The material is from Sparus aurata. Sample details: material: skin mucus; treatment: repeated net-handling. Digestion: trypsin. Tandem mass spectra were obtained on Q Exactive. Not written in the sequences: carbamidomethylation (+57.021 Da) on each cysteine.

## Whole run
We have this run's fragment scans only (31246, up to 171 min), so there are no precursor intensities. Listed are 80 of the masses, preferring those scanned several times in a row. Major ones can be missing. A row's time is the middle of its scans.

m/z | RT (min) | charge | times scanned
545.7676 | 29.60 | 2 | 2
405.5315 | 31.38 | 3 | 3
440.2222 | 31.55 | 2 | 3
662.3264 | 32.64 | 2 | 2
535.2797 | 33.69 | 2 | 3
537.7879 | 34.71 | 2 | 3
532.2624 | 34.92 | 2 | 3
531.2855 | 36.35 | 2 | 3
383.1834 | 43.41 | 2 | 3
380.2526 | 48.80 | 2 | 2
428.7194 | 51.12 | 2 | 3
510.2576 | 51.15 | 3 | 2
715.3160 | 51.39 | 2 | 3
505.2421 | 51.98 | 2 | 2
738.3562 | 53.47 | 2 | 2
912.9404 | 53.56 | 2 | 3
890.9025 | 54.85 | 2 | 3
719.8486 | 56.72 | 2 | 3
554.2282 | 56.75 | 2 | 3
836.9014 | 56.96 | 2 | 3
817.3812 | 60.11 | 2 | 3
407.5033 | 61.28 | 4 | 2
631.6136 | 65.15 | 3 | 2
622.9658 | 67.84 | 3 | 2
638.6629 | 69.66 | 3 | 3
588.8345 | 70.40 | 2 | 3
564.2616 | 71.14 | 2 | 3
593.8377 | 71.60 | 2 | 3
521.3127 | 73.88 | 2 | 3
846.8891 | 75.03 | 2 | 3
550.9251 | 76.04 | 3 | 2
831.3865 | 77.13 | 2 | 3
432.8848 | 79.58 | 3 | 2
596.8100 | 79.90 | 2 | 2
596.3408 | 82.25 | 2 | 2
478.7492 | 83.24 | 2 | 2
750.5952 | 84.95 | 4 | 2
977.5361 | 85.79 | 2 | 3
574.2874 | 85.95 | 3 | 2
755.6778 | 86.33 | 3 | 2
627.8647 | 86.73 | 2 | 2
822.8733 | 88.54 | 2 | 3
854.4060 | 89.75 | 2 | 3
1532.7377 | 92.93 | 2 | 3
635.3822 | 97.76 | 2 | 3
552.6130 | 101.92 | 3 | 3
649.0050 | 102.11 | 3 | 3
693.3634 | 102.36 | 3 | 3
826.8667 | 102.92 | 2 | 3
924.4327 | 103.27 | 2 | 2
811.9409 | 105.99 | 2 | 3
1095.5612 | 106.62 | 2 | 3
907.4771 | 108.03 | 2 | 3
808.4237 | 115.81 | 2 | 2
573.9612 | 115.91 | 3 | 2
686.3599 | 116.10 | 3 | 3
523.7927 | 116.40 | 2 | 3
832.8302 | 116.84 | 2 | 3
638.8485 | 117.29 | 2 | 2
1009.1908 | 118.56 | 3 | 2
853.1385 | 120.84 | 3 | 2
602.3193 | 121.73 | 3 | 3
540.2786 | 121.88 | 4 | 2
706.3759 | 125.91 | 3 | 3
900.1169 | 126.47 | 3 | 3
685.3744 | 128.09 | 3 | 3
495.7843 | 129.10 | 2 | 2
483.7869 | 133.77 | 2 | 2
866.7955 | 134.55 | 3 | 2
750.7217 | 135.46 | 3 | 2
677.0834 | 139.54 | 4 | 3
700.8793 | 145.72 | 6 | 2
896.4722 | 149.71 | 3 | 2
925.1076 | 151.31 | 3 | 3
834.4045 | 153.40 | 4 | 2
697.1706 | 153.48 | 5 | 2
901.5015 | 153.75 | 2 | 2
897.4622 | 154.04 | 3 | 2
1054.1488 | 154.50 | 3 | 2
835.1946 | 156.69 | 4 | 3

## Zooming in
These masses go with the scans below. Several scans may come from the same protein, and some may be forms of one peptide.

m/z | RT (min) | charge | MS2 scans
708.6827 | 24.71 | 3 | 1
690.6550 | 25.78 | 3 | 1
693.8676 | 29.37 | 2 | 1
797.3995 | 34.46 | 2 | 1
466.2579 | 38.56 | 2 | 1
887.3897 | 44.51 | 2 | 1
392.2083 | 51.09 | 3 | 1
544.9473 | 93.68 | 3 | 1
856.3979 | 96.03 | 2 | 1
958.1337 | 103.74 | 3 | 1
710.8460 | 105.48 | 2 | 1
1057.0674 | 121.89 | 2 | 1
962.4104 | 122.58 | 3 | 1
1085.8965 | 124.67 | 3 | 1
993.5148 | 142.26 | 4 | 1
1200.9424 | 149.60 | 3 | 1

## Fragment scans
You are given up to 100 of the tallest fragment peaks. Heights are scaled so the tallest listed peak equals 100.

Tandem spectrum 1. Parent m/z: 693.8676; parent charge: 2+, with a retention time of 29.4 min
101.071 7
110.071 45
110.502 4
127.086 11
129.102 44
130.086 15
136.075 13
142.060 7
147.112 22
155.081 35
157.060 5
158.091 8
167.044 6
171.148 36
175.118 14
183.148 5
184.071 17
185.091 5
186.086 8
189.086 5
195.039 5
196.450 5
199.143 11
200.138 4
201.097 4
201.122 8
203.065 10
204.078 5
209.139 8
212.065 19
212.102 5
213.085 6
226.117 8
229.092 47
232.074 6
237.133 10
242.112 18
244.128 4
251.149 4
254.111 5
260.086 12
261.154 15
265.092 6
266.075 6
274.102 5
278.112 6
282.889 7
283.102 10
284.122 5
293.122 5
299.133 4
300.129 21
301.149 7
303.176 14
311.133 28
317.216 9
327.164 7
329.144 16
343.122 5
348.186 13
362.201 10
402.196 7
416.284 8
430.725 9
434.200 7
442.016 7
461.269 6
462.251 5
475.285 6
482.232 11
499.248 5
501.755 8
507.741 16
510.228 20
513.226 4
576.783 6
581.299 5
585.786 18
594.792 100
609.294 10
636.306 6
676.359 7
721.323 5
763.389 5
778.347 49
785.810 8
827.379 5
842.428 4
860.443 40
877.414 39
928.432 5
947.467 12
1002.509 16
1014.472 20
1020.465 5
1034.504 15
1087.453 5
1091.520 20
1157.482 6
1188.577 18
What each peak is: 147.112 -> y1 +K | 261.154 -> y2 +N | 362.201 -> y3 +T | 475.285 -> y4 +L | 676.359 -> y6 +SN | 763.389 -> y7 +S | 860.443 -> y8 +P | 430.725 -> y8(2+) | 947.467 -> y9 +S | 1034.504 -> y10 +S | 1091.520 -> y11 +G | 1188.577 -> y12 +P | 594.792 -> y12(2+) | 199.143 -> b2 +VV | 129.102 -> y1-18 | 130.086 -> y1-17 | 244.128 -> y2-17 | 842.428 -> y8-18 | 585.786 -> y12-18(2+) | 171.148 -> a2 | 242.112 -> int PGS | 329.144 -> int PGSS | 402.196 -> int SSNL | 499.248 -> int PSSNL | 513.226 -> int PGSSPS
Proposed sequence: VVPGSSPSSNLTNK
Probability correct: 99%

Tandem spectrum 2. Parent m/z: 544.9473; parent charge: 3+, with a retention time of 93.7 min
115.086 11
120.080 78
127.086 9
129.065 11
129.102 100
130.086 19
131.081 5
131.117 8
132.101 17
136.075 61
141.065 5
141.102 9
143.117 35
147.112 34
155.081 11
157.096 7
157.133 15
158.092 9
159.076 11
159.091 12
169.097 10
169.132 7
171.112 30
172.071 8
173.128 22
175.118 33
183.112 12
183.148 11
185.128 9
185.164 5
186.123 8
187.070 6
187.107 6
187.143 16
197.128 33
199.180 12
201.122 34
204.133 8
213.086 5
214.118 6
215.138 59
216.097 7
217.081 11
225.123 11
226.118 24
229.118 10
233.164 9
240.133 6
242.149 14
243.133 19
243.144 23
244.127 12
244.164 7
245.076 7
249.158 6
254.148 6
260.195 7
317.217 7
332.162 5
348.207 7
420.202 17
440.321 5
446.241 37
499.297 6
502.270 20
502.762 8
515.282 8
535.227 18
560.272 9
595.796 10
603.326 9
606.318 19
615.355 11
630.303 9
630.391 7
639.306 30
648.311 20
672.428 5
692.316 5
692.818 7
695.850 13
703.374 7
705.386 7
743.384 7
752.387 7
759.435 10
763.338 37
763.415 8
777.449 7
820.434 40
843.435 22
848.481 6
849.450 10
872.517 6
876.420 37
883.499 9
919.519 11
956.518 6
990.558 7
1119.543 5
What each peak is: 175.118 -> y1 +R | 420.202 -> y3 +NM | 535.227 -> y4 +D | 648.311 -> y5 +I | 763.338 -> y6 +D | 876.420 -> y7 +L | 502.762 -> y8(2+) +K | 1119.543 -> y9 +D | 560.272 -> y9(2+) | 595.796 -> y10(2+) +A | 639.306 -> y11(2+) +S | 695.850 -> y12(2+) +L | 752.387 -> y13(2+) +L | 243.133 -> b2 +EL | 158.092 -> y1-17 | 630.303 -> y5-18 | 743.384 -> y13-18(2+) | 225.123 -> b2-18 | 215.138 -> a2
Proposed sequence: ELLSADKLDIDNMR
Probability correct: 99%

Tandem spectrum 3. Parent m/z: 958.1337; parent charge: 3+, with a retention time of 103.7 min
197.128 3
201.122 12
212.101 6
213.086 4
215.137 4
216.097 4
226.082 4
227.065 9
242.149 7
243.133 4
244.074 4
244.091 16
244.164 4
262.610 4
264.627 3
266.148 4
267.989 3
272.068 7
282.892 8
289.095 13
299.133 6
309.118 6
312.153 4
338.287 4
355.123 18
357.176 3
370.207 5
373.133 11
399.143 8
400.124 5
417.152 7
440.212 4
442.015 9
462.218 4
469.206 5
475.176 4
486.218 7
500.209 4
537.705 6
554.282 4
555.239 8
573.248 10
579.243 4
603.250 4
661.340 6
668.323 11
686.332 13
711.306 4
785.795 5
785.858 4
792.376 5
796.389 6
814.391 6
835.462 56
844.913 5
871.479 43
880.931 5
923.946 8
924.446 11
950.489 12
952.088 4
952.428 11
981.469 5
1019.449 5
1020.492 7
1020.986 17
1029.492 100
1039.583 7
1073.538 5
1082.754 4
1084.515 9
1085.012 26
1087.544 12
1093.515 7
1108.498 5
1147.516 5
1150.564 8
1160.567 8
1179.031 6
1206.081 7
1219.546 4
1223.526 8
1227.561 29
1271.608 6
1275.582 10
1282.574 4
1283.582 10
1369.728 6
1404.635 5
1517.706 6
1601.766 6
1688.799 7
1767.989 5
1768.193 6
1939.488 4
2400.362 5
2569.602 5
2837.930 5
What each peak is: none
Proposed sequence: no confident match
A peptide near this m/z would explain some peaks: SIEDQLQPNSASGSGALEHDPSSIYLR, 3+, precursor 957.80. Ions: 201.122 -> b2 | 573.248 -> b5 | 686.332 -> b6 | 814.391 -> b7 | 835.462 -> y7 | 950.489 -> y8

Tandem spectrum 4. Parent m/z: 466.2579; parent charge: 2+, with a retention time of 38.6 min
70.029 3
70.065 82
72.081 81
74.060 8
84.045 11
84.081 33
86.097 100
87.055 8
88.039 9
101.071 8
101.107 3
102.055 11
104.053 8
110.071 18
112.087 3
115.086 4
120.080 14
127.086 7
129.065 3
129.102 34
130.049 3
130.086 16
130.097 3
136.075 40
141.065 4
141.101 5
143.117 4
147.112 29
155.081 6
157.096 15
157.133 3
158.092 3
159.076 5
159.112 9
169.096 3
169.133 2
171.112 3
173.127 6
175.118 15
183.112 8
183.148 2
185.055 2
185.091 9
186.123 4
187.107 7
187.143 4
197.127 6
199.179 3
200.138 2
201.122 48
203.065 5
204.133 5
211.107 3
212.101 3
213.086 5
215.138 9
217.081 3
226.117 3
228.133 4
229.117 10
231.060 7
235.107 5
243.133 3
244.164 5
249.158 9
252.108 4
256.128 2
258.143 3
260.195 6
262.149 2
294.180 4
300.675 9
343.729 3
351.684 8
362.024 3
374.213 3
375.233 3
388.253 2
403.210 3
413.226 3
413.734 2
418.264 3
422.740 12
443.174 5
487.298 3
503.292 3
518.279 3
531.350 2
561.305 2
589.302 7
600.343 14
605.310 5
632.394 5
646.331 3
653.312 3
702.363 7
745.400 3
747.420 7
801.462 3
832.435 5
What each peak is: 147.112 -> y1 +K | 260.195 -> y2 +I | 418.264 -> y4 +AS | 531.350 -> y5 +L | 632.394 -> y6 +T | 747.420 -> y7 +D | 374.213 -> y7(2+) | 422.740 -> y8(2+) +P | 185.091 -> b2 +SP | 129.102 -> y1-18 | 130.086 -> y1-17 | 201.122 -> y4-17(2+) | 413.734 -> y8-18(2+) | 157.096 -> a2 | 70.065 -> imm. P | 74.060 -> imm. T | 84.081 -> imm. K-17 | 86.097 -> imm. L/I | 88.039 -> imm. D | 101.107 -> imm. K
Proposed sequence: SPDTLASIK
Probability correct: 99%

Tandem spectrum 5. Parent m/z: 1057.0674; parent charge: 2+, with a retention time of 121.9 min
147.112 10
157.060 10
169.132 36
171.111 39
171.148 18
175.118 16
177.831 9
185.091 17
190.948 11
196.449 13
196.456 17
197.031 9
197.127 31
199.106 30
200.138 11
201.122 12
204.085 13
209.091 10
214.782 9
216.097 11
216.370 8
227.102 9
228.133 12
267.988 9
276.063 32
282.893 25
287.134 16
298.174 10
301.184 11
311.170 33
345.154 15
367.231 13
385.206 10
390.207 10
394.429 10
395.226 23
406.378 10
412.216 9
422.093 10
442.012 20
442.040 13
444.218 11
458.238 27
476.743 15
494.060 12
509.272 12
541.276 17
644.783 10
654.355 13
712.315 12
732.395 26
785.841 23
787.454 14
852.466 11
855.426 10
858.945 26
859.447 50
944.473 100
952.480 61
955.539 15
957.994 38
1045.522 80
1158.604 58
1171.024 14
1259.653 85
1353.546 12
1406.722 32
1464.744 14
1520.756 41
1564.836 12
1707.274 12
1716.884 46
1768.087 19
What each peak is: 175.118 -> y1 +R | 390.207 -> y3 +NT | 732.395 -> y6 +TLQ | 944.473 -> y8 +PD | 1045.522 -> y9 +T | 1158.604 -> y10 +I | 1259.653 -> y11 +T | 1406.722 -> y12 +F | 1520.756 -> y13 +N | 1716.884 -> y15 +PV | 858.945 -> y15(2+) | 957.994 -> y17(2+) +PT | 171.148 -> a2 | 298.174 -> int VPT | 311.170 -> int PVN | 395.226 -> int VPTP | 412.216 -> int TPVN | 458.238 -> int PVNF | 509.272 -> int PTPVN | 859.447 -> y15(2+) 13C
Proposed sequence: VVPTPVNFTITPDTLQNTR
Probability correct: 99%

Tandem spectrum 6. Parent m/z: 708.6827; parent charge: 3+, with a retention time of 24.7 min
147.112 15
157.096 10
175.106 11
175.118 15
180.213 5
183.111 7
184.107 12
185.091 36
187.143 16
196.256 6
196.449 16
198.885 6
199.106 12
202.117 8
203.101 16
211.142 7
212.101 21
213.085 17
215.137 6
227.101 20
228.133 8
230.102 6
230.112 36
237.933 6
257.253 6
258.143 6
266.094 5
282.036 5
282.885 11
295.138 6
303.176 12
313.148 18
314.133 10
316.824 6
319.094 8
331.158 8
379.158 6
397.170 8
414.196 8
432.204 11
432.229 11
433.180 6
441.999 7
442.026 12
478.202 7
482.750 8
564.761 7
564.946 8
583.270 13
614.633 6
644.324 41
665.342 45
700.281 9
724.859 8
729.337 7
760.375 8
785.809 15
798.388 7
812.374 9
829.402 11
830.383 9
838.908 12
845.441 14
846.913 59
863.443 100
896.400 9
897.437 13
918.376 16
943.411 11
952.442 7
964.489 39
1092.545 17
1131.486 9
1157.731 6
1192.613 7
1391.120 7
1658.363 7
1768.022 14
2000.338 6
What each peak is: 175.118 -> y1 +R | 303.176 -> y2 +Q | 665.342 -> y5 +PHQ | 863.443 -> y7 +PT | 432.229 -> y7(2+) | 964.489 -> y8 +T | 482.750 -> y8(2+) | 1092.545 -> y9 +Q | 798.388 -> y14(2+) | 846.913 -> y15(2+) +P | 897.437 -> y16(2+) +T | 203.101 -> b2 +TT | 331.158 -> b3 +Q | 432.204 -> b4 +T | 845.441 -> y7-18 | 724.859 -> y13-18(2+) | 185.091 -> b2-18 | 313.148 -> b3-18 | 314.133 -> b3-17 | 414.196 -> b4-18 | 175.106 -> a2 | 199.106 -> int TP | 202.117 -> int TQ-28 | 212.101 -> int TQ-18 | 227.101 -> int PE | 228.133 -> int VQ | 230.112 -> int TQ
Proposed sequence: TTQTPESTSVQTPTPHQQR
Probability correct: 99%

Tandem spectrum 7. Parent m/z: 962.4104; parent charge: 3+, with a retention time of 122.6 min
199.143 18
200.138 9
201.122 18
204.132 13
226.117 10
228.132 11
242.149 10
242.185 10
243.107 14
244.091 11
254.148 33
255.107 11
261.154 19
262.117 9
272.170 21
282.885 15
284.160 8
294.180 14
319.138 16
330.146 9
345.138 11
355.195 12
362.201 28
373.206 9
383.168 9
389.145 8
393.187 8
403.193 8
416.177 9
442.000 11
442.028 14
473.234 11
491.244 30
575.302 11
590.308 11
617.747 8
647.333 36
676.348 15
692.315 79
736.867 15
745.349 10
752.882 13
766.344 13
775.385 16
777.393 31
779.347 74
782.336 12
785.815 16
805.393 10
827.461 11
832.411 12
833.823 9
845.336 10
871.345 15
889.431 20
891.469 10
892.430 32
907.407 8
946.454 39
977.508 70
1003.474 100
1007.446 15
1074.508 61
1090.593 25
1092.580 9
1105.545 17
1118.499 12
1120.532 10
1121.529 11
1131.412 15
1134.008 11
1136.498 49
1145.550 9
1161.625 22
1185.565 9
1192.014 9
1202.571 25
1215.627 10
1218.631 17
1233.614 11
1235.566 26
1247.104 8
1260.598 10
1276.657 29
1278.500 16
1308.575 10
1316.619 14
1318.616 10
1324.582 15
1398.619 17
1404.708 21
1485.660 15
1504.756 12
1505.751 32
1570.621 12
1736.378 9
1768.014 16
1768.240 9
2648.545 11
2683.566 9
What each peak is: 204.132 -> y2 +GK | 261.154 -> y3 +G | 362.201 -> y4 +T | 491.244 -> y5 +E | 590.308 -> y6 +V | 647.333 -> y7 +G | 775.385 -> y9 +GA | 832.411 -> y10 +G | 889.431 -> y11 +G | 946.454 -> y12 +G | 1003.474 -> y13 +G | 1074.508 -> y14 +A | 1145.550 -> y15 +A | 1202.571 -> y16 +G | 1316.619 -> y17 +N | 845.336 -> b6 | 1131.412 -> b9 +DNG | 1278.500 -> b10 +F | 473.234 -> y5-18 | 833.823 -> b14-17(2+) | 228.132 -> int AGV | 243.107 -> int NGA | 319.138 -> int NGF | 345.138 -> int ETGG
Proposed sequence: WQHDMFDNGFSGFNGAAGGGGGAGVETGGK
Probability correct: 90%

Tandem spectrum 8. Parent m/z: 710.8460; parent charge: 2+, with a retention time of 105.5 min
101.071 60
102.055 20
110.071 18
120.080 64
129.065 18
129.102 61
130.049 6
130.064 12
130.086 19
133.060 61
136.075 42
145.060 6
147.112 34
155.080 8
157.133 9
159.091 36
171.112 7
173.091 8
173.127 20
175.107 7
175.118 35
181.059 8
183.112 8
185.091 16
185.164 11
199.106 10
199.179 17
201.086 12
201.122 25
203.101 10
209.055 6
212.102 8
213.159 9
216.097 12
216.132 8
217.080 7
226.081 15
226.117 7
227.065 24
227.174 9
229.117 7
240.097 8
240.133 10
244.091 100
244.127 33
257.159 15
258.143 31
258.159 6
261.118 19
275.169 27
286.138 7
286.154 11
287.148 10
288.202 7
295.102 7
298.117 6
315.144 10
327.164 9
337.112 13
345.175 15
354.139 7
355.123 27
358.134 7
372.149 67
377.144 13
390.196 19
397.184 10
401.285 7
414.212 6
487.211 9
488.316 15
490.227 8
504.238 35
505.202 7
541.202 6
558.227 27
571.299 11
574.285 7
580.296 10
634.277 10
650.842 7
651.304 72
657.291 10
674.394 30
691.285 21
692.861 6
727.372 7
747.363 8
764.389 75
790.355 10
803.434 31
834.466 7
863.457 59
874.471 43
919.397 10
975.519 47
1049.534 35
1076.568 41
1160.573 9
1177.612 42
What each peak is: 147.112 -> y1 +K | 275.169 -> y2 +Q | 390.196 -> y3 +D | 504.238 -> y4 +N | 651.304 -> y5 +F | 764.389 -> y6 +I | 863.457 -> y7 +V | 1049.534 -> y8 +W | 244.091 -> b2 +DQ | 372.149 -> b3 +Q | 558.227 -> b4 +W | 657.291 -> b5 +V | 129.102 -> y1-18 | 130.086 -> y1-17 | 257.159 -> y2-18 | 258.143 -> y2-17 | 487.211 -> y4-17 | 634.277 -> y5-17 | 747.363 -> y6-17 | 1160.573 -> y9-17 | 580.296 -> y9-18(2+) | 226.081 -> b2-18 | 227.065 -> b2-17 | 354.139 -> b3-18 | 355.123 -> b3-17 | 541.202 -> b4-17 | 216.097 -> a2 | 185.164 -> int VI-28 | 213.159 -> int VI | 258.159 -> int WV-28 | 286.154 -> int WV | 287.148 -> int QW-28 | 315.144 -> int QW | 358.134 -> int NDQ | 377.144 -> int FND | 414.212 -> int QWV | 490.227 -> int IFND | 505.202 -> int FNDQ | 101.071 -> imm. Q | 120.080 -> imm. F | 159.091 -> imm. W
Proposed sequence: DQQWVIFNDQK
Probability correct: 99%

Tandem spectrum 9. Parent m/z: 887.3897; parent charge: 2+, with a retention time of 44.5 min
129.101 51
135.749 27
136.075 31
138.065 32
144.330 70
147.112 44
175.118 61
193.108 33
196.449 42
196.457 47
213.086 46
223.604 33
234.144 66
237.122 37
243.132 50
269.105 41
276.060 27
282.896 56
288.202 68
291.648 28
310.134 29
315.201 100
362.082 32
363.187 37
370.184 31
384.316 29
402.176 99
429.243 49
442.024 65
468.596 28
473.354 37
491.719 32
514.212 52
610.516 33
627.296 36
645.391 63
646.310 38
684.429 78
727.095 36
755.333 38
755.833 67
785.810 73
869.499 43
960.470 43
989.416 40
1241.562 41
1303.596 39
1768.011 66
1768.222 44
What each peak is: 147.112 -> y1 +K | 234.144 -> y2 +S | 363.187 -> y3 +E | 1241.562 -> y11 | 755.333 -> y13(2+) +HM | 402.176 -> b3 +TYH | 129.101 -> y1-18 | 237.122 -> a2 | 136.075 -> imm. Y | 755.833 -> y13(2+) 13C
Proposed sequence: TYHMYNTDSINAESK
Probability correct: 90%

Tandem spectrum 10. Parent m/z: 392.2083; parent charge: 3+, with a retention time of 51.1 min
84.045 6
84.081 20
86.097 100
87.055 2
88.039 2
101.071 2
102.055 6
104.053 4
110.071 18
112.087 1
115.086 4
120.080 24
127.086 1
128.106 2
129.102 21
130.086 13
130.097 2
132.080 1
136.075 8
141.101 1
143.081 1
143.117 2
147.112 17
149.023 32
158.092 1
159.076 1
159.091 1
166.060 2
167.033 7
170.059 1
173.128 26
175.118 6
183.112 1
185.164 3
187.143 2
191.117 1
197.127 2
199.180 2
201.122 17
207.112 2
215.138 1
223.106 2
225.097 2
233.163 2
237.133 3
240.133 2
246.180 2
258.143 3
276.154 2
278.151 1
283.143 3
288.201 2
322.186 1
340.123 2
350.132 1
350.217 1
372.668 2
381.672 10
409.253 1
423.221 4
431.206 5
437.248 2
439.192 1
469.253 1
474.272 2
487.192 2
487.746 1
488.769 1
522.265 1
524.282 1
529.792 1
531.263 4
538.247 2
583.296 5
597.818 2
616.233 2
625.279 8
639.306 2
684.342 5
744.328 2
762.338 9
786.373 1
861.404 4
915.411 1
What each peak is: 147.112 -> y1 +K | 276.154 -> y2 +E | 423.221 -> y3 +F | 538.247 -> y4 +D | 625.279 -> y5 +S | 762.338 -> y6 +H | 381.672 -> y6(2+) | 861.404 -> y7 +V | 431.206 -> y7(2+) | 487.746 -> y8(2+) +L | 531.263 -> y9(2+) +S | 201.122 -> b2 +IS | 129.102 -> y1-18 | 130.086 -> y1-17 | 258.143 -> y2-18 | 744.328 -> y6-18 | 372.668 -> y6-18(2+) | 183.112 -> b2-18 | 173.128 -> a2 | 225.097 -> int HS | 237.133 -> int VH | 340.123 -> int HSD | 350.132 -> int SDF | 350.217 -> int LVH | 437.248 -> int SLVH | 439.192 -> int VHSD | 487.192 -> int HSDF | 84.045 -> imm. E-18 | 84.081 -> imm. K-17 | 86.097 -> imm. L/I | 88.039 -> imm. D | 102.055 -> imm. E | 110.071 -> imm. H | 120.080 -> imm. F
Proposed sequence: ISLVHSDFEK
Probability correct: 99%

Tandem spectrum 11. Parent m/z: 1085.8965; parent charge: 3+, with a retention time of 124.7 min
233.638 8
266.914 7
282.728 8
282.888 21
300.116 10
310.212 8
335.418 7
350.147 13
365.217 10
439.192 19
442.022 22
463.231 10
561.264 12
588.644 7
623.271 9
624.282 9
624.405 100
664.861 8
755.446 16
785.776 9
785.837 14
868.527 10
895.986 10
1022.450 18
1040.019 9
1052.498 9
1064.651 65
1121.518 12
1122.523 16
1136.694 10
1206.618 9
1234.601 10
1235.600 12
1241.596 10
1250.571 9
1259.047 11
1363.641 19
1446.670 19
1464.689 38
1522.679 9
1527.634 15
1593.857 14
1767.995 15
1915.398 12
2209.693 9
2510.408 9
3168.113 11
What each peak is: 624.405 -> y6 | 755.446 -> y7 +M | 868.527 -> y8 +L | 1064.651 -> y10 +PV | 895.986 -> y18(2+) | 439.192 -> b4 | 623.271 -> b6 +PS | 1022.450 -> b10 | 1121.518 -> b11 +V | 561.264 -> b11(2+) | 1234.601 -> b12 +L | 1363.641 -> b13 +E | 1464.689 -> b14 +T | 1446.670 -> b14-18 | 1241.596 -> b25-18(2+) | 300.116 -> int DPS | 310.212 -> int PVL | 365.217 -> int PPAV | 1122.523 -> b11 13C | 1235.600 -> b12 13C
Proposed sequence: HSVDPSPSSQVLETPTPDSASAPVLMPPAVLK selected as M+1
Probability correct: 90%

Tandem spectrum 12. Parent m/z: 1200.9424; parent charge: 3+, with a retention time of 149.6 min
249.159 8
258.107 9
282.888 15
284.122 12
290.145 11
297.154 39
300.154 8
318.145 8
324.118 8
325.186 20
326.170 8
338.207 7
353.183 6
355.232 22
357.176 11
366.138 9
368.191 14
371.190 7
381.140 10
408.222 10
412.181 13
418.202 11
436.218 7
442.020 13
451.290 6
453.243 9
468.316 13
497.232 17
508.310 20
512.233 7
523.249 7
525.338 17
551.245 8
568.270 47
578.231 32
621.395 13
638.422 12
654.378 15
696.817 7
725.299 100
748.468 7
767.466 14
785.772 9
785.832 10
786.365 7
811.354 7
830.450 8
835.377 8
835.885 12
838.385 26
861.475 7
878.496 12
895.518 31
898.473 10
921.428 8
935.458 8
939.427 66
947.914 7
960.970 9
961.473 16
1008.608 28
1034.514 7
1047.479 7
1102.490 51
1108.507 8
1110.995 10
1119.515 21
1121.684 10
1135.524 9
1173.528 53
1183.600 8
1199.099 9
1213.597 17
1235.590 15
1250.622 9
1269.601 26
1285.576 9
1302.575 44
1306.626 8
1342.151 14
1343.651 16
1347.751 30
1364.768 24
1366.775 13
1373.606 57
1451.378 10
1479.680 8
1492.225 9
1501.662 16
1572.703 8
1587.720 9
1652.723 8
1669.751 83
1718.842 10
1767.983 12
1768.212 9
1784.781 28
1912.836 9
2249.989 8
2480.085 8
What each peak is: 290.145 -> y2 +DR | 418.202 -> y3 +Q | 578.231 -> y4 +C | 725.299 -> y5 +F | 838.385 -> y6 +I | 939.427 -> y7 +T | 1102.490 -> y8 +Y | 1173.528 -> y9 +A | 1302.575 -> y10 +E | 1373.606 -> y11 +A | 1501.662 -> y12 +Q | 1572.703 -> y13 +A | 1669.751 -> y14 +P | 835.377 -> y14(2+) | 1784.781 -> y15 +D | 1912.836 -> y16 +Q | 2480.085 -> y21 | 355.232 -> b3 +QIL | 468.316 -> b4 +L | 525.338 -> b5 +G | 638.422 -> b6 +I | 895.518 -> b8 +QE | 1008.608 -> b9 +L | 1121.684 -> b10 +L | 1364.768 -> b12 +NE | 1652.723 -> y14-17 | 947.914 -> y16-18(2+) | 338.207 -> b3-17 | 451.290 -> b4-17 | 508.310 -> b5-17 | 621.395 -> b6-17 | 748.468 -> b7-18 | 878.496 -> b8-17 | 1347.751 -> b12-17 | 258.107 -> int QE | 284.122 -> int DPA | 297.154 -> int PAQ | 325.186 -> int PNI | 357.176 -> int LNE | 368.191 -> int PAQA | 371.190 -> int IQE | 412.181 -> int QDPA | 453.243 -> int PNIQ | 497.232 -> int PAQAE | 568.270 -> int PNIQD | 835.885 -> y14(2+) 13C
Proposed sequence: QILLGIQELLNEPNIQDPAQAEAYTIFCQDR
Probability correct: 99%

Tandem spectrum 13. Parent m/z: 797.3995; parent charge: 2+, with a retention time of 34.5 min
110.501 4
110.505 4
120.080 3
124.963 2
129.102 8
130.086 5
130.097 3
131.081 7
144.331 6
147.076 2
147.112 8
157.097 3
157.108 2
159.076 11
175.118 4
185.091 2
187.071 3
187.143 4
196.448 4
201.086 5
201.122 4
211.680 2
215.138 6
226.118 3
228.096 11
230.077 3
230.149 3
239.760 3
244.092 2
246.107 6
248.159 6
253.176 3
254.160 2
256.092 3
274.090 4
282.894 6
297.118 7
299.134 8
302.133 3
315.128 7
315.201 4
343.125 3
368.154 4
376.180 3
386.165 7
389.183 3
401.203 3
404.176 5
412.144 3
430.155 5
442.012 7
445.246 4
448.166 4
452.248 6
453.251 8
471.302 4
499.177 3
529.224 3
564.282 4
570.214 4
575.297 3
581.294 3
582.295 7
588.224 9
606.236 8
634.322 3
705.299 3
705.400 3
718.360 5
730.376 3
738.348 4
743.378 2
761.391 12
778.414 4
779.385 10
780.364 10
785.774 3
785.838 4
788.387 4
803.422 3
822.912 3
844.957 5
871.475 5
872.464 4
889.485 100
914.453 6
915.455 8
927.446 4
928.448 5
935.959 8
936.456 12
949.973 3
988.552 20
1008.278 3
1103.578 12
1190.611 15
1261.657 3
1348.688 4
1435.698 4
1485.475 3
What each peak is: 147.112 -> y1 +K | 315.201 -> y3 +PA | 471.302 -> y4 +R | 705.400 -> y6 +SF | 889.485 -> y8 +PS | 445.246 -> y8(2+) | 988.552 -> y9 +V | 1103.578 -> y10 +D | 1190.611 -> y11 +S | 1261.657 -> y12 +A | 1348.688 -> y13 +S | 1435.698 -> y14 +S | 718.360 -> y14(2+) | 159.076 -> b2 +SA | 246.107 -> b3 +S | 404.176 -> b5 +SA | 606.236 -> b7 +SD | 705.299 -> b8 +V | 129.102 -> y1-18 | 130.086 -> y1-17 | 201.122 -> y2-17 | 871.475 -> y8-18 | 872.464 -> y8-17 | 228.096 -> b3-18 | 315.128 -> b4-18 | 386.165 -> b5-18 | 588.224 -> b7-18 | 131.081 -> a2 | 376.180 -> a5 | 788.387 -> p-18(2+) | 157.097 -> int PS-28 | 185.091 -> int PS | 254.160 -> int RP | 302.133 -> int SDV | 120.080 -> imm. F
Proposed sequence: SASSASDVPSSFRPAK
Probability correct: 99%

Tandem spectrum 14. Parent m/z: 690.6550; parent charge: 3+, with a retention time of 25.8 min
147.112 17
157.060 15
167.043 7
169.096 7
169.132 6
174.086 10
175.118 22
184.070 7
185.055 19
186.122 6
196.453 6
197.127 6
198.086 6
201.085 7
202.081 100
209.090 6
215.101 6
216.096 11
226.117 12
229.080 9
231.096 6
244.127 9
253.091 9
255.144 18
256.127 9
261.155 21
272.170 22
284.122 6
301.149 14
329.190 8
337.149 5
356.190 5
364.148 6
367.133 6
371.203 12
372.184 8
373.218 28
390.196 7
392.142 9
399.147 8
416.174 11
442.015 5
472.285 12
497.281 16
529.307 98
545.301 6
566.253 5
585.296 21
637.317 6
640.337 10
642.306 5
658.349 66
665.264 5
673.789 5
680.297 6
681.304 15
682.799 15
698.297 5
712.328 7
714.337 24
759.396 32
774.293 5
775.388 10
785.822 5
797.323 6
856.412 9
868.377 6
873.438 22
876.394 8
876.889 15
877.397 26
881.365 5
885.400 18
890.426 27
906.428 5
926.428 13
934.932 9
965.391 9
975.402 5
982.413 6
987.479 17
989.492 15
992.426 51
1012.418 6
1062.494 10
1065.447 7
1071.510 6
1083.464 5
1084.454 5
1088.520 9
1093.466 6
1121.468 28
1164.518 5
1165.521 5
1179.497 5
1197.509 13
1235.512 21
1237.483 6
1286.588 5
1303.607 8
What each peak is: 175.118 -> y1 +R | 272.170 -> y2 +P | 373.218 -> y3 +T | 472.285 -> y4 +V | 529.307 -> y5 +G | 658.349 -> y6 +E | 759.396 -> y7 +T | 873.438 -> y8 +N | 987.479 -> y9 +N | 1088.520 -> y10 +T | 1303.607 -> y12 +NT | 885.400 -> y16(2+) | 934.932 -> y17(2+) +V | 202.081 -> b2 +SN | 301.149 -> b3 +V | 416.174 -> b4 +D | 881.365 -> b8 | 982.413 -> b9 +T | 1083.464 -> b10 +T | 1197.509 -> b11 +N | 255.144 -> y2-17 | 356.190 -> y3-17 | 640.337 -> y6-18 | 856.412 -> y8-17 | 1071.510 -> y10-17 | 1286.588 -> y12-17 | 712.328 -> y13-17(2+) | 876.394 -> y16-18(2+) | 876.889 -> y16-17(2+) | 926.428 -> y17-17(2+) | 184.070 -> b2-18 | 185.055 -> b2-17 | 284.122 -> b3-17 | 399.147 -> b4-17 | 965.391 -> b9-17 | 1065.447 -> b10-18 | 1179.497 -> b11-18 | 174.086 -> a2 | 198.086 -> int NT-18 | 215.101 -> int VD | 216.096 -> int NT | 231.096 -> int TE | 253.091 -> int DH | 367.133 -> int DHN | 877.397 -> y16-17(2+) 13C
Proposed sequence: SNVDVDHNTTNNTEGVTPR
Probability correct: 99%

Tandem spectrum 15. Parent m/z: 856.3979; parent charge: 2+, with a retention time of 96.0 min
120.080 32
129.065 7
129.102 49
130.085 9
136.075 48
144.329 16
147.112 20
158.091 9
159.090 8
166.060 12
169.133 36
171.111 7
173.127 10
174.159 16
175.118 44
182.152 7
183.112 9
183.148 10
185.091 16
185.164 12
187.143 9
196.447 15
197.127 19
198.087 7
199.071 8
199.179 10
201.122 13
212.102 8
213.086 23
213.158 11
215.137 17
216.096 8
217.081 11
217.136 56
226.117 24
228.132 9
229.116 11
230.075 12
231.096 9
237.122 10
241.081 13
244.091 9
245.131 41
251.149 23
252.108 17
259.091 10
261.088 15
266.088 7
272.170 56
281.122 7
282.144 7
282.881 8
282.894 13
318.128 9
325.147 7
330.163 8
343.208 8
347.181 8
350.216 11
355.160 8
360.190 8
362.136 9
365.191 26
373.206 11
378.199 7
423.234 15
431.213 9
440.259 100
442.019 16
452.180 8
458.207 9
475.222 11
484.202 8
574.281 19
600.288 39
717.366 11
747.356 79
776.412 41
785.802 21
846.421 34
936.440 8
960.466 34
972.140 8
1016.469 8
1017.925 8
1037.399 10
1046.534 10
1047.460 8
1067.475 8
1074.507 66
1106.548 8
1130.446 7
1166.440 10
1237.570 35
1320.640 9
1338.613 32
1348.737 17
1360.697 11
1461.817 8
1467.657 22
What each peak is: 175.118 -> y1 +R | 343.208 -> y3 +PA | 440.259 -> y4 +P | 600.288 -> y5 +C | 747.356 -> y6 +F | 846.421 -> y7 +V | 960.466 -> y8 +N | 1074.507 -> y9 +N | 1237.570 -> y10 +Y | 1338.613 -> y11 +T | 1467.657 -> y12 +E | 245.131 -> b2 +LM | 475.222 -> b4 +ET | 158.091 -> y1-17 | 423.234 -> y4-17 | 217.136 -> a2 | 213.086 -> int ET-18 | 231.096 -> int ET | 261.088 -> int ME | 362.136 -> int MET | 120.080 -> imm. F | 136.075 -> imm. Y
Proposed sequence: LMETYNNVFCPPAR
Probability correct: 99%

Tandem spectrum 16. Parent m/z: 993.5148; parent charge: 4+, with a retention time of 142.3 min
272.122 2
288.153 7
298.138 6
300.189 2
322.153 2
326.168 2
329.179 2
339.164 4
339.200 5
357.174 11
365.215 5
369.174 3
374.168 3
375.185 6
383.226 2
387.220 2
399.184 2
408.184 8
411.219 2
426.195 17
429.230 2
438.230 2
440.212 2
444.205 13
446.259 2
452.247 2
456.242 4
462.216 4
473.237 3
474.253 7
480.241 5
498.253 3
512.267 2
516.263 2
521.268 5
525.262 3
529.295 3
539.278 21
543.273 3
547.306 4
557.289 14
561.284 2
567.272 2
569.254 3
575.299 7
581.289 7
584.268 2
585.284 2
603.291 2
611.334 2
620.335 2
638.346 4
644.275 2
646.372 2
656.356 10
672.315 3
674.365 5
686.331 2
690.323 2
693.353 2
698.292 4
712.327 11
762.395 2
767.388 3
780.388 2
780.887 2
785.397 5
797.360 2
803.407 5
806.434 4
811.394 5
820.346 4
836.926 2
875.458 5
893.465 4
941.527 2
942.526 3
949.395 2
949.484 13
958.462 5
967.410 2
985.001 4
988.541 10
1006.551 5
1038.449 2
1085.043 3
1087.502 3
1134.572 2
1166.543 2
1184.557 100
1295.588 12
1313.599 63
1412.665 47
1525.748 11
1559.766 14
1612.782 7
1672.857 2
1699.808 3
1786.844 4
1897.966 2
What each peak is: 762.395 -> y6 | 1559.766 -> y13 | 780.388 -> y13(2+) | 1672.857 -> y14 +L | 836.926 -> y14(2+) | 1897.966 -> y16 +PQ | 949.484 -> y16(2+) | 985.001 -> y17(2+) +A | 1085.043 -> y19(2+) +AE | 1134.572 -> y20(2+) +V | 693.353 -> b6 | 806.434 -> b7 +L | 893.465 -> b8 +S | 1006.551 -> b9 +I | 875.458 -> b8-18 | 438.230 -> b8-18(2+) | 988.541 -> b9-18 | 780.887 -> y13(2+) 13C
Proposed sequence: IVHLDDLSIPAEAAEEVAEAPQLPEETEVLTEEQKK
Probability correct: 90%

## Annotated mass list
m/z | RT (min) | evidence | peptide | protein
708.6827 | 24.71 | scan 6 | TTQTPESTSVQTPTPHQQR | znf839
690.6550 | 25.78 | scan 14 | SNVDVDHNTTNNTEGVTPR | PPP1R37
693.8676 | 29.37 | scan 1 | VVPGSSPSSNLTNK | znf839
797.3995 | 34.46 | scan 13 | SASSASDVPSSFRPAK | SRGAP2C
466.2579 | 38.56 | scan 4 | SPDTLASIK | SRGAP2C
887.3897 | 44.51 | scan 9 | TYHMYNTDSINAESK | SRGAP2C
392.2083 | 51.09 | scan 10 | ISLVHSDFEK | PUS7
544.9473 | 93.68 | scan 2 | ELLSADKLDIDNMR | PUS7
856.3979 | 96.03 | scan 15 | LMETYNNVFCPPAR | SRGAP2C
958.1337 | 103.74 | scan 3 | unknown | -
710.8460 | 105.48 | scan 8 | DQQWVIFNDQK | USP5
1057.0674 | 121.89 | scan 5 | VVPTPVNFTITPDTLQNTR | VPS26C
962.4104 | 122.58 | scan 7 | WQHDMFDNGFSGFNGAAGGGGGAGVETGGK | ALYREF
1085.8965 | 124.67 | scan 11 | HSVDPSPSSQVLETPTPDSASAPVLMPPAVLK selected as M+1 | Phosphatase and actin regulator 4 (A0A671UT62)
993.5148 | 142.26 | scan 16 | IVHLDDLSIPAEAAEEVAEAPQLPEETEVLTEEQKK | PUS7
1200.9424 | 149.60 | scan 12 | QILLGIQELLNEPNIQDPAQAEAYTIFCQDR | UBE2I

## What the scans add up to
- Scans 1 and 6: 2 peptides of Zinc finger protein 839 (znf839, A0A671YJP6). These scans cover residues 780-793 and 942-960 of its 1043 residues.
- Scans 2, 10 and 16: 3 peptides of Pseudouridylate synthase 7 homolog (PUS7, A0A671YT09). These scans cover residues 104-139, 517-530 and 564-573 of its 629 residues.
- Scans 4, 9, 13 and 15: 4 peptides of SLIT-ROBO Rho GTPase-activating protein 2 (SRGAP2C, A0A671UXZ9). These scans cover residues 166-180, 206-214, 328-341 and 1029-1044 of its 1139 residues.